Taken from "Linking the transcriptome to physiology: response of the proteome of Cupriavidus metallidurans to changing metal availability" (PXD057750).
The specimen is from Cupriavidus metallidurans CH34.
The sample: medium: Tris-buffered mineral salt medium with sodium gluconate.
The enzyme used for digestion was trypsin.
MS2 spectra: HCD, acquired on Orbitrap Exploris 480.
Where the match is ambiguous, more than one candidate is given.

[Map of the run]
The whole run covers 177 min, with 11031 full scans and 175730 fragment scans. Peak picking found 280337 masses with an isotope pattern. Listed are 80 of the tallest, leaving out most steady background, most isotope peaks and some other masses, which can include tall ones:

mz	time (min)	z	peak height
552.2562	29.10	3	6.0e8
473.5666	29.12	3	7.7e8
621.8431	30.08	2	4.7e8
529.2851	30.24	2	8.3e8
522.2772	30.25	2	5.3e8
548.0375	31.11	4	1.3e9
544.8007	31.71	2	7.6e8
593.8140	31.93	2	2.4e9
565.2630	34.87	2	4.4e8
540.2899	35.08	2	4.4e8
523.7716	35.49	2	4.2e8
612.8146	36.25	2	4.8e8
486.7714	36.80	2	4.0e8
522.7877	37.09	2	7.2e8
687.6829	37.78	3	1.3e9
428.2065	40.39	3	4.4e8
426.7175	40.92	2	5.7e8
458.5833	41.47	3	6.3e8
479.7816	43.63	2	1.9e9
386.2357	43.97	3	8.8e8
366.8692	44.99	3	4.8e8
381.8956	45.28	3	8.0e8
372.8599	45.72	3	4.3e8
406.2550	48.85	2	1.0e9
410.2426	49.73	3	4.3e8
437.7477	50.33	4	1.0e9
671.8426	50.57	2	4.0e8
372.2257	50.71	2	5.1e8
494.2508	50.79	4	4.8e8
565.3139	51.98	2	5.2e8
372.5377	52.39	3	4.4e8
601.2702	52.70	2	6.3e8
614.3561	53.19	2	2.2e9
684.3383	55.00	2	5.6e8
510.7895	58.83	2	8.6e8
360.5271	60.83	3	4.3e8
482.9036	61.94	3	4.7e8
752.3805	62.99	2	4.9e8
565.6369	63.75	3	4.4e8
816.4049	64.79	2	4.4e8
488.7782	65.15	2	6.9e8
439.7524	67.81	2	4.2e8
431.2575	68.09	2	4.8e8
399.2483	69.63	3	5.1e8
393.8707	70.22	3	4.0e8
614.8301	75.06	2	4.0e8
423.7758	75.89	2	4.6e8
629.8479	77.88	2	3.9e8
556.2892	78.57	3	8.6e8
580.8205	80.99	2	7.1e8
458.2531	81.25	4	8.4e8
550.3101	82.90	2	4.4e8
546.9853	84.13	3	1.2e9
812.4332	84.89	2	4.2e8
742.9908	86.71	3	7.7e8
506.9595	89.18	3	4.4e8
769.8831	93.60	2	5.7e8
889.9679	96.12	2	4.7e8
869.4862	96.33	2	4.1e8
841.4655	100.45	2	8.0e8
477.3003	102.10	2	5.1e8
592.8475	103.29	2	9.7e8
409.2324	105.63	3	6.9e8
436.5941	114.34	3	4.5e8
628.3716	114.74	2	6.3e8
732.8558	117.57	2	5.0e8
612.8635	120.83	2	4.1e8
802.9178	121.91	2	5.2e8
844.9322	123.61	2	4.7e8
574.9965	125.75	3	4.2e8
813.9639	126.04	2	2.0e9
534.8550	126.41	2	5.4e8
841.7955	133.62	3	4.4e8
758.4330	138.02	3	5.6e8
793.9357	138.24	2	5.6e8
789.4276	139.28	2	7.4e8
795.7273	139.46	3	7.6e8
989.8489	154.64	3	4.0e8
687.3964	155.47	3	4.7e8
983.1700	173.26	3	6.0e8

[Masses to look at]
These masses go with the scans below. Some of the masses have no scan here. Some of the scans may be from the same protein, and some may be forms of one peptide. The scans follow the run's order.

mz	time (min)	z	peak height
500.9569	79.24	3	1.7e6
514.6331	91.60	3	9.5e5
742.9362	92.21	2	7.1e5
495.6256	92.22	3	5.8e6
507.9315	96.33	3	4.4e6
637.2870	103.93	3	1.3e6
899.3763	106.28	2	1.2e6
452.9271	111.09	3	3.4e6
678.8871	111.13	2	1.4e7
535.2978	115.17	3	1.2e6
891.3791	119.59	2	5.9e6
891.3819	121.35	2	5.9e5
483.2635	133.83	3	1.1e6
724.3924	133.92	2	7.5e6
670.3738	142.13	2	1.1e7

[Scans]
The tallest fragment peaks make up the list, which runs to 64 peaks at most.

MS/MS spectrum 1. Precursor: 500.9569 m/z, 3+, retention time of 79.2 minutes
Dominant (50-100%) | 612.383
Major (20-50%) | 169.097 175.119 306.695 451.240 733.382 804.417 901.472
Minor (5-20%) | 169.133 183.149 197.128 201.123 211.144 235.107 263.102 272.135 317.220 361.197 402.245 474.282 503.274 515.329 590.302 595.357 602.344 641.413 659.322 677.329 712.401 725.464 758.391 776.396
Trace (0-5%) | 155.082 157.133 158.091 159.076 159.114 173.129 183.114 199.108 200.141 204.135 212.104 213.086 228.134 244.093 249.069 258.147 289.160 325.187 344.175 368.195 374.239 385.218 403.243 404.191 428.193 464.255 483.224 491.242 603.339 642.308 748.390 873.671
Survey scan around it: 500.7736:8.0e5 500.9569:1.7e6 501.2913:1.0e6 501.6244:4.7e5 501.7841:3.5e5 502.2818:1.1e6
Identified fragments:
* 175.119 = y(1) +R
* 289.160 = y(2) +N
* 402.245 = y(3) +L
* 515.329 = y(4) +L
* 612.383 = y(5) +P
* 306.695 = y(5)^2+
* 725.464 = y(6) +L
* 404.191 = b(3) +KQM[Oxidation]
* 590.302 = b(5) +VS
* 677.329 = b(6) +S
* 776.396 = b(7) +V
* 158.091 = y(1)-NH3
* 272.135 = y(2)-NH3
* 385.218 = y(3)-NH3
* 595.357 = y(5)-NH3
* 659.322 = b(6)-H2O
* 712.401 = b(7)-CH4SO
* 758.391 = b(7)-H2O
* 183.149 = internal LP-CO
* 200.141 = internal LN-CO
* 211.144 = internal LP
* 228.134 = internal LN
Suggested sequence: KQM[Oxidation]VSSVLPLLNR
Chance of being right: 0.99
Probable co-eluting peptide: VPAMQLWR/2 at m/z 500.77, with b(2) 197.128, y(2) 361.197, y(3) 474.282, y(4) 602.344, y(5) 733.382, y(6) 804.417, y(7) 901.472

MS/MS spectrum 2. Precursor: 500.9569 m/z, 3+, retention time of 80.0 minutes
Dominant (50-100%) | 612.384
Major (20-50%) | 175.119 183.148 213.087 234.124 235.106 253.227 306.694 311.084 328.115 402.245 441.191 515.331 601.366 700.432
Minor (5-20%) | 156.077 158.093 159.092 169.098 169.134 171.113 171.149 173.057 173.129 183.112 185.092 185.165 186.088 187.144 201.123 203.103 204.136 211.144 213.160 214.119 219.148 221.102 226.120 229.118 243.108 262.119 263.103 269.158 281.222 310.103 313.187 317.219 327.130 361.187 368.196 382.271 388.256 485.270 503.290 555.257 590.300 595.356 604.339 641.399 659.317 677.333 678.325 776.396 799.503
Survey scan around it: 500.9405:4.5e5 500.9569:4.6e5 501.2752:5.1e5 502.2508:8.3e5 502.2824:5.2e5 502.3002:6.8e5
The same precursor as scan 1. The peaks in common include scan 1's b(5), b(6), b(7), y(1), y(3), y(4), y(5) and y(5)^2+.
Identified fragments:
* 175.119 = y(1) +R
* 402.245 = y(3) +LN
* 515.331 = y(4) +L
* 612.384 = y(5) +P
* 306.694 = y(5)^2+
* 590.300 = b(5)
* 677.333 = b(6) +S
* 776.396 = b(7) +V
* 158.093 = y(1)-NH3
* 595.356 = y(5)-NH3
* 659.317 = b(6)-H2O
Suggested sequence: KQM[Oxidation]VSSVLPLLNR
Chance of being right: 0.99

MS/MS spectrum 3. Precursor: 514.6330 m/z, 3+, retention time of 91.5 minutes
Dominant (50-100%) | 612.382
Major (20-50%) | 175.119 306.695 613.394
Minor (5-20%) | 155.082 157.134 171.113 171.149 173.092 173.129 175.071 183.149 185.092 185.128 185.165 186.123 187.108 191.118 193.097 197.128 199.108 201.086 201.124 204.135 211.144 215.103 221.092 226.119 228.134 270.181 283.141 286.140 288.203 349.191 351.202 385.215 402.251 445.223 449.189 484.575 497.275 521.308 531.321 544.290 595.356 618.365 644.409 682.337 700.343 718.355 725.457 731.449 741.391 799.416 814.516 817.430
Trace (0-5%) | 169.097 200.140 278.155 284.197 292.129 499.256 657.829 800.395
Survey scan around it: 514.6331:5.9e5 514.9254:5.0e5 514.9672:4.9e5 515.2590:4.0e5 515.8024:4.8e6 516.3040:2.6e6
Against scan 1, the neutral mass is about 41.03 Da heavier. Recurring here: that scan's y(1), y(5) and y(5)^2+. Moved by the same mass: scan 1's b(3) to 445.223, b(6) to 718.355, b(7) to 817.430.
Identified fragments:
* 175.119 = y(1) +R
* 612.382 = y(5)
* 306.695 = y(5)^2+
* 445.223 = b(3) +K[Carbamidomethyl]QM
* 544.290 = b(4) +V
* 718.355 = b(6) +SS
* 817.430 = b(7) +V
* 385.215 = y(3)-NH3
* 595.356 = y(5)-NH3
* 700.343 = b(6)-H2O
* 799.416 = b(7)-H2O
* 800.395 = b(7)-NH3
* 618.365 = b(11)-H2O^2+
* 169.097 = internal VS-H2O
* 175.071 = internal SS
* 183.149 = internal LP-CO
* 187.108 = internal VS
* 200.140 = internal LN-CO
* 211.144 = internal LP
* 228.134 = internal LN
Suggested sequence: K[Carbamidomethyl]QMVSSVLPLLNR
Chance of being right: 0.80
Runners-up: [Carbamidomethyl]-KQMVSSVLPLLNR [0.10]

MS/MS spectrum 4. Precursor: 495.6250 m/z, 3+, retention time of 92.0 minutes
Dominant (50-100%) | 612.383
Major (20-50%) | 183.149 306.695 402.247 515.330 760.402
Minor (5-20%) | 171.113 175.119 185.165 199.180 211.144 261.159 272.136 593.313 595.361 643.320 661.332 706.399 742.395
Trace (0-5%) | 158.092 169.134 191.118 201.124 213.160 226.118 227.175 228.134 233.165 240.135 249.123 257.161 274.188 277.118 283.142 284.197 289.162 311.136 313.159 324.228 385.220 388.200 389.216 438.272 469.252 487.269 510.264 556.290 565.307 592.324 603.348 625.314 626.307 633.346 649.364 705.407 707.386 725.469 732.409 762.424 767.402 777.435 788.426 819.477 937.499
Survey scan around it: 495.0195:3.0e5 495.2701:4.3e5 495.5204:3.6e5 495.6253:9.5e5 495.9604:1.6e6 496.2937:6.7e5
Against scan 1, this peptide measures about 16.00 Da lighter. Shared peaks include that scan's y(1), y(2), y(3), y(4), y(5), y(5)^2+ and y(6). Shifted by that mass: that scan's b(3) to 388.200, b(6) to 661.332, b(7) to 760.402.
Identified fragments:
* 175.119 = y(1) +R
* 289.162 = y(2) +N
* 402.247 = y(3) +L
* 515.330 = y(4) +L
* 612.383 = y(5) +P
* 306.695 = y(5)^2+
* 725.469 = y(6) +L
* 257.161 = b(2) +KQ
* 388.200 = b(3) +M
* 487.269 = b(4) +V
* 661.332 = b(6) +SS
* 760.402 = b(7) +V
* 158.092 = y(1)-NH3
* 272.136 = y(2)-NH3
* 385.220 = y(3)-NH3
* 595.361 = y(5)-NH3
* 240.135 = b(2)-NH3
* 556.290 = b(5)-H2O
* 643.320 = b(6)-H2O
* 742.395 = b(7)-H2O
* 732.409 = a(7)
* 183.149 = internal LP-CO
* 185.165 = internal VL-CO
* 199.180 = internal LL-CO
* 211.144 = internal LP
* 213.160 = internal VL
* 227.175 = internal LL
* 228.134 = internal LN
* 324.228 = internal LPL
* 438.272 = internal PLLN
Suggested sequence: KQMVSSVLPLLNR
Chance of being right: 0.99

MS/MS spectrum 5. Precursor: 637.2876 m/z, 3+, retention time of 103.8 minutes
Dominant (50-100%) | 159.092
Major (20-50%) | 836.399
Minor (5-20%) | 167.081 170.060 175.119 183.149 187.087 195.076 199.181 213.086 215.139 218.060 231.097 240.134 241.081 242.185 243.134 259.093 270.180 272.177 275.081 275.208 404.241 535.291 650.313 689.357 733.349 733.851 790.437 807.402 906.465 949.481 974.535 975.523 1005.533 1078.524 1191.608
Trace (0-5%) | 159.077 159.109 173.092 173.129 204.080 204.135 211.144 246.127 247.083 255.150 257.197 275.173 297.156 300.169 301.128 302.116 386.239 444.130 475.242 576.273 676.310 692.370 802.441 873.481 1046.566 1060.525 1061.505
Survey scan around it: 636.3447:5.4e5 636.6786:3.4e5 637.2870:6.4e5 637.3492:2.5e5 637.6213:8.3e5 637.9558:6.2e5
Identified fragments:
* 275.208 = y(2) +KK
* 535.291 = y(4) +ME
* 650.313 = y(5) +D
* 836.399 = y(6) +W
* 949.481 = y(7) +L
* 475.242 = y(7)^2+
* 1078.524 = y(8) +E
* 1191.608 = y(9) +L
* 733.349 = y(12)^2+ +GGC[Carbamidomethyl]
* 259.093 = b(2) +EE
* 257.197 = y(2)-H2O
* 386.239 = y(3)-H2O
* 1061.505 = y(8)-NH3
* 241.081 = b(2)-H2O
* 231.097 = a(2)
* 215.139 = internal LE-CO
* 218.060 = internal GC[Carbamidomethyl]
* 243.134 = internal LE
* 272.177 = internal LW-CO
* 275.081 = internal GGC[Carbamidomethyl]
* 300.169 = internal LW
* 301.128 = internal WGG
* 302.116 = internal WD
* 159.092 = Imm-W
* 733.851 = y(12)^2+ isotope
Suggested sequence: EEWGGC[Carbamidomethyl]LELWDMEKK
Chance of being right: 0.99

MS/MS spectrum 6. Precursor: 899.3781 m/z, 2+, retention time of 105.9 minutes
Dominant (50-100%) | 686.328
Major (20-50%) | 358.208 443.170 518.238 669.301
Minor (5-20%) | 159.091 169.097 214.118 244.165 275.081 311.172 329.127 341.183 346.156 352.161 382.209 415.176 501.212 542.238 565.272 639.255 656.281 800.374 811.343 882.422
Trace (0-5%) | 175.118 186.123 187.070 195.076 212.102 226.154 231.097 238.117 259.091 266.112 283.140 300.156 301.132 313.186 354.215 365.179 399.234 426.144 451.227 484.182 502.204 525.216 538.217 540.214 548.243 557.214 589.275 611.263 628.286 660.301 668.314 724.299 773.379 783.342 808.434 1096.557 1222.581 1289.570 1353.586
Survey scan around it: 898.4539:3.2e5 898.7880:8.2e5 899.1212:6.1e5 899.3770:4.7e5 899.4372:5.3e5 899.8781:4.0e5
Against scan 5, this peptide measures about 112.10 Da lighter. Recurring here: that scan's b(2). Shifted by that mass: scan 5's y(5) to 538.217 (y(4) here), y(6) to 724.299 (y(5) here).
Identified fragments:
* 538.217 = y(4)
* 724.299 = y(5) +W
* 1353.586 = y(11)
* 259.091 = b(2) +EE
* 660.301 = y(5)-CH4SO
* 773.379 = y(6)-CH4SO
* 611.263 = y(9)-H2O^2+
* 484.182 = b(4)-H2O
* 231.097 = a(2)
* 159.091 = Imm-W
Suggested sequence: EEWGGC[Carbamidomethyl]LELWDM[Oxidation]EK
Chance of being right: 0.90

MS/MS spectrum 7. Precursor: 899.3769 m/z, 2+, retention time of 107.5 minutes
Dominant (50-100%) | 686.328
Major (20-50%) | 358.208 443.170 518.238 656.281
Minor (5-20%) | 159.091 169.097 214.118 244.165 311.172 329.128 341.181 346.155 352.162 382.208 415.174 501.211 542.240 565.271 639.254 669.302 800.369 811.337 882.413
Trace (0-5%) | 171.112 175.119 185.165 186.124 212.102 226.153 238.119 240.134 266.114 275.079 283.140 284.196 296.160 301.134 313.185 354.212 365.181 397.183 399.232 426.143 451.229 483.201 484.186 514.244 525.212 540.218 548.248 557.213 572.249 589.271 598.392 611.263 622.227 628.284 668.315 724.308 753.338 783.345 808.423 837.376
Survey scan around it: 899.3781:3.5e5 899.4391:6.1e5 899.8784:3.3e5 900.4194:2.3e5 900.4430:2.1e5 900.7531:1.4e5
Identified fragments:
* 724.308 = y(5)
* 837.376 = y(6) +L
* 611.263 = y(9)-H2O^2+
* 484.186 = b(4)-H2O
* 159.091 = Imm-W
Suggested sequence: EEWGGC[Carbamidomethyl]LELWDM[Oxidation]EK
Chance of being right: 0.60

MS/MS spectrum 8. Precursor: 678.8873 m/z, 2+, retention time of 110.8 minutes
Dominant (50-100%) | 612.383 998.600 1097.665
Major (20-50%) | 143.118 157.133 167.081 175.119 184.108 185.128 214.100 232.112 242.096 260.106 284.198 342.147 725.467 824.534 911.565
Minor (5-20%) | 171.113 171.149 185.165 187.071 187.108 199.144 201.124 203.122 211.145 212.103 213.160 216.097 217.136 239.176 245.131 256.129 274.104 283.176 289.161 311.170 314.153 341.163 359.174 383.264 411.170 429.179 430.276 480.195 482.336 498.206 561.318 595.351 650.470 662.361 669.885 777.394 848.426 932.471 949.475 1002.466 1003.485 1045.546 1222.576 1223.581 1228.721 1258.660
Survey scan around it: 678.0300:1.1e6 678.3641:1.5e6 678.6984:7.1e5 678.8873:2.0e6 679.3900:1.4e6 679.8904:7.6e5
Relative to scan 4, this peptide measures about 128.09 Da lighter. Recurring here: scan 4's y(1), y(2), y(5) and y(6). Shifted by that mass: that scan's b(3) to 260.106 (b(2) here), b(4) to 359.174 (b(3) here).
Identified fragments:
* 175.119 = y(1) +R
* 289.161 = y(2) +N
* 612.383 = y(5) +PLL
* 725.467 = y(6) +L
* 824.534 = y(7) +V
* 911.565 = y(8) +S
* 998.600 = y(9) +S
* 1097.665 = y(10) +V
* 260.106 = b(2) +QM
* 359.174 = b(3) +V
* 595.351 = y(5)-NH3
* 242.096 = b(2)-H2O
* 341.163 = b(3)-H2O
* 342.147 = b(3)-NH3
* 429.179 = b(4)-NH3
* 232.112 = a(2)
* 669.885 = parent-H2O^2+
* 185.165 = internal VL-CO
* 187.108 = internal VS
* 211.145 = internal LP
* 213.160 = internal VL
Suggested sequence: QMVSSVLPLLNR
Chance of being right: 0.99

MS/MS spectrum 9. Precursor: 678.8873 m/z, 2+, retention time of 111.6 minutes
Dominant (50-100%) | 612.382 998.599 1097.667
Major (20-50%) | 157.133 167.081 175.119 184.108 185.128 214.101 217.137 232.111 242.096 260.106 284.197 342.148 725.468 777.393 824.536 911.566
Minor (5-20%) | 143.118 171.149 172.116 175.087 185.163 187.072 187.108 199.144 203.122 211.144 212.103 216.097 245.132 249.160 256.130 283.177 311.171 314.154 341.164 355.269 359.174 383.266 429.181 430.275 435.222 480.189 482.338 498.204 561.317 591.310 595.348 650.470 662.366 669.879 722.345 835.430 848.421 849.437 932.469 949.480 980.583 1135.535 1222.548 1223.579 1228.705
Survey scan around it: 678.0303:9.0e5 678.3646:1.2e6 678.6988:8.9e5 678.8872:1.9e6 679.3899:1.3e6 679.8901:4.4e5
The same precursor as scan 8. The peaks in common include that scan's b(3), y(1), y(5), y(6), y(7), y(8), y(9) and y(10).
Identified fragments:
* 175.119 = y(1) +R
* 612.382 = y(5)
* 725.468 = y(6) +L
* 824.536 = y(7) +V
* 911.566 = y(8) +S
* 998.599 = y(9) +S
* 1097.667 = y(10) +V
* 1228.705 = y(11) +M
* 260.106 = b(2) +QM
* 359.174 = b(3) +V
* 980.583 = y(9)-H2O
* 242.096 = b(2)-H2O
* 341.164 = b(3)-H2O
* 342.148 = b(3)-NH3
* 429.181 = b(4)-NH3
* 232.111 = a(2)
* 669.879 = parent-H2O^2+
* 187.108 = internal VS
* 211.144 = internal LP
Suggested sequence: QMVSSVLPLLNR
Chance of being right: 0.99

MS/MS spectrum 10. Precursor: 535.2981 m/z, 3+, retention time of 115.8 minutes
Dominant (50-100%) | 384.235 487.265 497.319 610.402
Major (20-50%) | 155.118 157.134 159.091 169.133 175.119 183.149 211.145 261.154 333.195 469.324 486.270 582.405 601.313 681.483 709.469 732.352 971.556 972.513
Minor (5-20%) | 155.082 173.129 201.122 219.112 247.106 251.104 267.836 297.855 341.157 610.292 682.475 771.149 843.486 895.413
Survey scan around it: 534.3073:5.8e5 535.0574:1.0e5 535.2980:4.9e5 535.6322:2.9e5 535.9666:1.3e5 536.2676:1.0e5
Identified fragments:
* 333.195 = y(2) +WK
* 487.265 = y(4) +PG
* 601.313 = y(5) +N
* 732.352 = y(6) +M
* 895.413 = y(7) +Y
* 384.235 = b(3) +RLN
* 497.319 = b(4) +L
* 610.402 = b(5) +L
* 709.469 = b(6) +V
* 469.324 = a(4)
* 582.405 = a(5)
* 155.082 = internal PG
* 159.091 = Imm-W
Suggested sequence: RLNLLVYMNPGWK
Chance of being right: 0.99

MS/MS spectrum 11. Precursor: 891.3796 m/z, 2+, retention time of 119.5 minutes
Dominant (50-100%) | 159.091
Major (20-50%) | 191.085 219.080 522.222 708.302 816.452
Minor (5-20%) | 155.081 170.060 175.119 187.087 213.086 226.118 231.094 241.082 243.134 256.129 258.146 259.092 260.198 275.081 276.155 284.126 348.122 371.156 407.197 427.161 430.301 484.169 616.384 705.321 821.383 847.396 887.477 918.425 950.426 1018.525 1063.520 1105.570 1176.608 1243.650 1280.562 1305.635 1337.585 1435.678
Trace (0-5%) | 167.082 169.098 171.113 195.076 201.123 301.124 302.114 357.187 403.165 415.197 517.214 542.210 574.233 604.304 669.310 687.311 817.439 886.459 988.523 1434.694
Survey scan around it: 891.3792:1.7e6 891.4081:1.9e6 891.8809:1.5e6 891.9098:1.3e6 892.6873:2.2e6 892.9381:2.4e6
Relative to scan 6, the neutral mass is about 16.00 Da lighter. Recurring here: scan 6's b(2). Moved by the same mass: scan 6's y(4) to 522.222, y(5) to 708.302, y(11) to 1337.585.
Identified fragments:
* 276.155 = y(2) +EK
* 407.197 = y(3) +M
* 522.222 = y(4) +D
* 708.302 = y(5) +W
* 821.383 = y(6) +L
* 950.426 = y(7) +E
* 1063.520 = y(8) +L
* 1280.562 = y(10) +GC[Carbamidomethyl]
* 1337.585 = y(11) +G
* 259.092 = b(2) +EE
* 258.146 = y(2)-H2O
* 241.082 = b(2)-H2O
* 427.161 = b(3)-H2O
* 231.094 = a(2)
* 243.134 = internal LE
* 275.081 = internal GGC[Carbamidomethyl]
* 302.114 = internal WD
* 403.165 = internal C[Carbamidomethyl]LE
* 415.197 = internal LWD
* 159.091 = Imm-W
Suggested sequence: EEWGGC[Carbamidomethyl]LELWDMEK
Chance of being right: 0.99
Probable co-eluting peptide: M[Oxidation]AEEEASC[Carbamidomethyl]ELWGLLK/2 at m/z 891.41, with b(2) 219.080, y(2) 260.198, b(3) 348.122, y(4) 430.301, y(5) 616.384, y(9) 1105.570, y(10) 1176.608, y(12) 1434.694

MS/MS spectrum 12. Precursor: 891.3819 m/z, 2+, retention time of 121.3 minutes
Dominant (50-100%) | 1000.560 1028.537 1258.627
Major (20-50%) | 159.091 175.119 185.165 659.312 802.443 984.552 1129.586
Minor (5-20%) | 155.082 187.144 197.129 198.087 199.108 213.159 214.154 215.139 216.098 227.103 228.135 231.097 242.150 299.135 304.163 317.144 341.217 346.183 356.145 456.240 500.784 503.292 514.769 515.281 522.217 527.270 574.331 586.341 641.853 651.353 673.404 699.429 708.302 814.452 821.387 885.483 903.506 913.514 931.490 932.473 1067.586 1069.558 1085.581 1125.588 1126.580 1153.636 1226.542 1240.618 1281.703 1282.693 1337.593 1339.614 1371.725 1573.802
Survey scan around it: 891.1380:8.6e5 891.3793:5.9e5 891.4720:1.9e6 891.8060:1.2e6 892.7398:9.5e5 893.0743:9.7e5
The same precursor as scan 11, but 2 min later. Shared peaks include that scan's y(4), y(5), y(6) and y(11).
Identified fragments:
* 522.217 = y(4)
* 708.302 = y(5) +W
* 821.387 = y(6) +L
* 1337.593 = y(11)
* 231.097 = a(2)
* 159.091 = Imm-W
Suggested sequence: EEWGGC[Carbamidomethyl]LELWDMEK
Chance of being right: 0.90
Probable co-eluting peptide: KVMVGAIDVATNTIETPEEVANTLR/3 at m/z 891.14, with y(1) 175.119, y(4) 503.292, y(5) 574.331, b(6) 586.341, y(6) 673.404, y(7) 802.443, b(8) 814.452, b(9) 913.514, y(8) 931.490, b(10) 984.552, y(9) 1028.537, y(10) 1129.586, y(11) 1258.627

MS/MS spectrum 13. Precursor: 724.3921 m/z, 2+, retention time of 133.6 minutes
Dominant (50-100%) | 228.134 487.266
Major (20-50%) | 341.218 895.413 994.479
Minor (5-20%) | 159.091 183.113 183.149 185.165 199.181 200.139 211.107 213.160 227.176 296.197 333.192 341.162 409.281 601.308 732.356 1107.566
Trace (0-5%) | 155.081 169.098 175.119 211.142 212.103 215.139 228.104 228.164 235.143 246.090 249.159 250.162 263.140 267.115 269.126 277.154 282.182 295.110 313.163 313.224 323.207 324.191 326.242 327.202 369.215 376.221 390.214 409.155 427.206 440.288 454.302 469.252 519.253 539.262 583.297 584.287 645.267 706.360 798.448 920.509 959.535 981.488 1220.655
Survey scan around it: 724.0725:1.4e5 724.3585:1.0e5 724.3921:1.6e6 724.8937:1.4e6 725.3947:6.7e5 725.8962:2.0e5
Against scan 10, the neutral mass is about 156.10 Da lighter. Shared peaks include scan 10's y(2), y(4), y(5), y(6) and y(7). Shifted by that mass: scan 10's b(3) to 228.134 (b(2) here), b(4) to 341.218 (b(3) here), b(5) to 454.302 (b(4) here).
Identified fragments:
* 333.192 = y(2) +WK
* 390.214 = y(3) +G
* 487.266 = y(4) +P
* 601.308 = y(5) +N
* 732.356 = y(6) +M
* 895.413 = y(7) +Y
* 994.479 = y(8) +V
* 1107.566 = y(9) +L
* 1220.655 = y(10) +L
* 228.134 = b(2) +LN
* 341.218 = b(3) +L
* 454.302 = b(4) +L
* 469.252 = y(4)-H2O
* 584.287 = y(5)-NH3
* 211.107 = b(2)-NH3
* 323.207 = b(3)-H2O
* 324.191 = b(3)-NH3
* 200.139 = a(2)
* 313.224 = a(3)
* 155.081 = internal PG
* 185.165 = internal LV-CO
* 199.181 = internal LL-CO
* 212.103 = internal NP
* 213.160 = internal LV
* 227.176 = internal LL
* 235.143 = internal VY-CO
* 246.090 = internal MN
* 263.140 = internal VY
* 267.115 = internal YM-CO
* 269.126 = internal NPG
* 295.110 = internal YM
* 326.242 = internal LLV
* 341.162 = internal PGW
* 376.221 = internal LVY
* 409.155 = internal YMN
* 440.288 = internal NLLV
* 159.091 = Imm-W
Suggested sequence: LNLLVYMNPGWK
Chance of being right: 0.99

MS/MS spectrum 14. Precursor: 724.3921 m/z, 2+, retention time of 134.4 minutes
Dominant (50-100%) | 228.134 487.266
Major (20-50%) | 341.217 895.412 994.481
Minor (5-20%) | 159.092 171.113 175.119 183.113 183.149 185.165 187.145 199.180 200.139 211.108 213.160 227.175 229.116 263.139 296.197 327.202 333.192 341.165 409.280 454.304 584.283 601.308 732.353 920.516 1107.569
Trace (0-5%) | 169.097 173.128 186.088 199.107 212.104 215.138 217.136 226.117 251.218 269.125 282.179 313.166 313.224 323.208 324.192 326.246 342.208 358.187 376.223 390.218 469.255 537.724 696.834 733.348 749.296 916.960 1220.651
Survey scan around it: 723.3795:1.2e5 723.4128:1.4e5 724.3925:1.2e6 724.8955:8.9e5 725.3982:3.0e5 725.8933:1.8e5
The same precursor as scan 13. Shared peaks include that scan's y(3), y(4), y(5), y(6), y(7), y(8), y(9) and y(10).
Identified fragments:
* 333.192 = y(2) +WK
* 390.218 = y(3) +G
* 487.266 = y(4) +P
* 601.308 = y(5) +N
* 732.353 = y(6) +M
* 895.412 = y(7) +Y
* 994.481 = y(8) +V
* 1107.569 = y(9) +L
* 1220.651 = y(10) +L
* 228.134 = b(2) +LN
* 341.217 = b(3) +L
* 454.304 = b(4) +L
* 469.255 = y(4)-H2O
* 584.283 = y(5)-NH3
* 211.108 = b(2)-NH3
* 323.208 = b(3)-H2O
* 324.192 = b(3)-NH3
* 200.139 = a(2)
* 313.224 = a(3)
* 185.165 = internal LV-CO
* 199.180 = internal LL-CO
* 212.104 = internal NP
* 213.160 = internal LV
* 227.175 = internal LL
* 263.139 = internal VY
* 269.125 = internal NPG
* 326.246 = internal LLV
* 376.223 = internal LVY
* 159.092 = Imm-W
Suggested sequence: LNLLVYMNPGWK
Chance of being right: 0.99

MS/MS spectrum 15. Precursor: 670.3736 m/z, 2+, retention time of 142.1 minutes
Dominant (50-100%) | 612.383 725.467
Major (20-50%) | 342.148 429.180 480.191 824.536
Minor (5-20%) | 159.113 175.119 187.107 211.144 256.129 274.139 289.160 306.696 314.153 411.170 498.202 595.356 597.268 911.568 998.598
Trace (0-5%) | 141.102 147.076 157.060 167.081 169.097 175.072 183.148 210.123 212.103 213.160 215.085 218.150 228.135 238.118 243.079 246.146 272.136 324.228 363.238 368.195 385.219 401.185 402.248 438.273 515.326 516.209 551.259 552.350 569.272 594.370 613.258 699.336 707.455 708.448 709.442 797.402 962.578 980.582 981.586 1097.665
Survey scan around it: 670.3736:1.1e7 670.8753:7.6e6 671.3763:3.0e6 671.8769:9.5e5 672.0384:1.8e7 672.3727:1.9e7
Against scan 8, this peptide measures about 17.03 Da lighter. Recurring here: scan 8's y(1), y(2), y(5), y(6), y(7), y(8), y(9) and y(10). Moved by the same mass: that scan's b(2) to 243.079, b(3) to 342.148.
Identified fragments:
* 175.119 = y(1) +R
* 289.160 = y(2) +N
* 402.248 = y(3) +L
* 515.326 = y(4) +L
* 612.383 = y(5) +P
* 725.467 = y(6) +L
* 363.238 = y(6)^2+
* 824.536 = y(7) +V
* 911.568 = y(8) +S
* 998.598 = y(9) +S
* 1097.665 = y(10) +V
* 243.079 = b(2) +[Gln->pyro-Glu]-QM
* 342.148 = b(3) +V
* 429.180 = b(4) +S
* 516.209 = b(5) +S
* 272.136 = y(2)-NH3
* 385.219 = y(3)-NH3
* 595.356 = y(5)-NH3
* 980.582 = y(9)-H2O
* 411.170 = b(4)-H2O
* 498.202 = b(5)-H2O
* 597.268 = b(6)-H2O
* 215.085 = a(2)
* 314.153 = a(3)
* 401.185 = a(4)
* 147.076 = internal SS-CO
* 157.060 = internal SS-H2O
* 159.113 = internal VS-CO
* 169.097 = internal VS-H2O
* 175.072 = internal SS
* 183.148 = internal LP-CO
* 187.107 = internal VS
* 211.144 = internal LP
* 213.160 = internal VL
* 228.135 = internal LN
* 256.129 = internal VSS-H2O
* 274.139 = internal VSS
* 324.228 = internal LPL
* 438.273 = internal PLLN
* 981.586 = y(9)-H2O isotope
Suggested sequence: [Gln->pyro-Glu]-QMVSSVLPLLNR
Chance of being right: 0.99

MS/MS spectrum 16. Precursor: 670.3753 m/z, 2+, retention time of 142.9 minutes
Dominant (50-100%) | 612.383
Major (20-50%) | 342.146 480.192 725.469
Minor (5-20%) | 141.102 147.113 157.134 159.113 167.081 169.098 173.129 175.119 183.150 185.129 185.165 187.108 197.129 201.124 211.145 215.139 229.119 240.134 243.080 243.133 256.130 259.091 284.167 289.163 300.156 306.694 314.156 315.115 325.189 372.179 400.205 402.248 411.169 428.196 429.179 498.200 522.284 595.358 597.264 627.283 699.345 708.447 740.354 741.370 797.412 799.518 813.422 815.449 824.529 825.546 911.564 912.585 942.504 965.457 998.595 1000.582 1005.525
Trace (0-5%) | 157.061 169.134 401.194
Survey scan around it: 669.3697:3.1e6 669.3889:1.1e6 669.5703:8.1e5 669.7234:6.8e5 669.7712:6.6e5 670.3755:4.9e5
The same precursor as scan 15. The peaks in common include that scan's y(1), y(2), y(3), y(5), y(6), y(7), y(8) and y(9).
Identified fragments:
* 175.119 = y(1) +R
* 289.163 = y(2) +N
* 402.248 = y(3) +L
* 612.383 = y(5) +PL
* 725.469 = y(6) +L
* 824.529 = y(7) +V
* 911.564 = y(8) +S
* 998.595 = y(9) +S
* 243.080 = b(2) +[Gln->pyro-Glu]-QM
* 342.146 = b(3) +V
* 429.179 = b(4) +S
* 595.358 = y(5)-NH3
* 708.447 = y(6)-NH3
* 411.169 = b(4)-H2O
* 498.200 = b(5)-H2O
* 597.264 = b(6)-H2O
* 314.156 = a(3)
* 159.113 = internal VS-CO
* 169.098 = internal VS-H2O
* 183.150 = internal LP-CO
* 187.108 = internal VS
* 211.145 = internal LP
Suggested sequence: [Gln->pyro-Glu]-QMVSSVLPLLNR
Chance of being right: 0.99

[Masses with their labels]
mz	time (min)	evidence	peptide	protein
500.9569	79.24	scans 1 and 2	KQM[Oxidation]VSSVLPLLNR	Prolyl 4-hydroxylase alpha subunit Fe(2+) 2OG dioxygenase domain-containing protein (Q1LKA2)
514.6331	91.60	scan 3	K[Carbamidomethyl]QMVSSVLPLLNR (site uncertain)	Prolyl 4-hydroxylase alpha subunit Fe(2+) 2OG dioxygenase domain-containing protein (Q1LKA2)
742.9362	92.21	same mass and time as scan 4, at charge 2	KQMVSSVLPLLNR	Prolyl 4-hydroxylase alpha subunit Fe(2+) 2OG dioxygenase domain-containing protein (Q1LKA2)
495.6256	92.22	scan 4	KQMVSSVLPLLNR	Prolyl 4-hydroxylase alpha subunit Fe(2+) 2OG dioxygenase domain-containing protein (Q1LKA2)
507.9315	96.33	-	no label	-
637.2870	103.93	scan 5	EEWGGC[Carbamidomethyl]LELWDMEKK	Prolyl 4-hydroxylase alpha subunit Fe(2+) 2OG dioxygenase domain-containing protein (Q1LKA2)
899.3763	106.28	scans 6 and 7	EEWGGC[Carbamidomethyl]LELWDM[Oxidation]EK	Prolyl 4-hydroxylase alpha subunit Fe(2+) 2OG dioxygenase domain-containing protein (Q1LKA2)
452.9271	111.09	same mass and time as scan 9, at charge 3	QMVSSVLPLLNR	Prolyl 4-hydroxylase alpha subunit Fe(2+) 2OG dioxygenase domain-containing protein (Q1LKA2)
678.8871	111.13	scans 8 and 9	QMVSSVLPLLNR	Prolyl 4-hydroxylase alpha subunit Fe(2+) 2OG dioxygenase domain-containing protein (Q1LKA2)
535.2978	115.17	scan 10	RLNLLVYMNPGWK	Prolyl 4-hydroxylase alpha subunit Fe(2+) 2OG dioxygenase domain-containing protein (Q1LKA2)
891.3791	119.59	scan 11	EEWGGC[Carbamidomethyl]LELWDMEK	Prolyl 4-hydroxylase alpha subunit Fe(2+) 2OG dioxygenase domain-containing protein (Q1LKA2)
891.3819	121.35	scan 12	EEWGGC[Carbamidomethyl]LELWDMEK	Prolyl 4-hydroxylase alpha subunit Fe(2+) 2OG dioxygenase domain-containing protein (Q1LKA2)
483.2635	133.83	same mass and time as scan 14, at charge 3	LNLLVYMNPGWK	Prolyl 4-hydroxylase alpha subunit Fe(2+) 2OG dioxygenase domain-containing protein (Q1LKA2)
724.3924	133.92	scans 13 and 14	LNLLVYMNPGWK	Prolyl 4-hydroxylase alpha subunit Fe(2+) 2OG dioxygenase domain-containing protein (Q1LKA2)
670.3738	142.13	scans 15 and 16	[Gln->pyro-Glu]-QMVSSVLPLLNR	Prolyl 4-hydroxylase alpha subunit Fe(2+) 2OG dioxygenase domain-containing protein (Q1LKA2)

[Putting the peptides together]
- Scans 1, 2, 3, 4, 5, 6, 8, 9, 10, 11, 12, 13, 14, 15 and 16: 6 peptides of Prolyl 4-hydroxylase alpha subunit Fe(2+) 2OG dioxygenase domain-containing protein (Rmet_2547, Q1LKA2). These scans cover residues 155-194 of its 277 residues. Scan 7 may belong here too.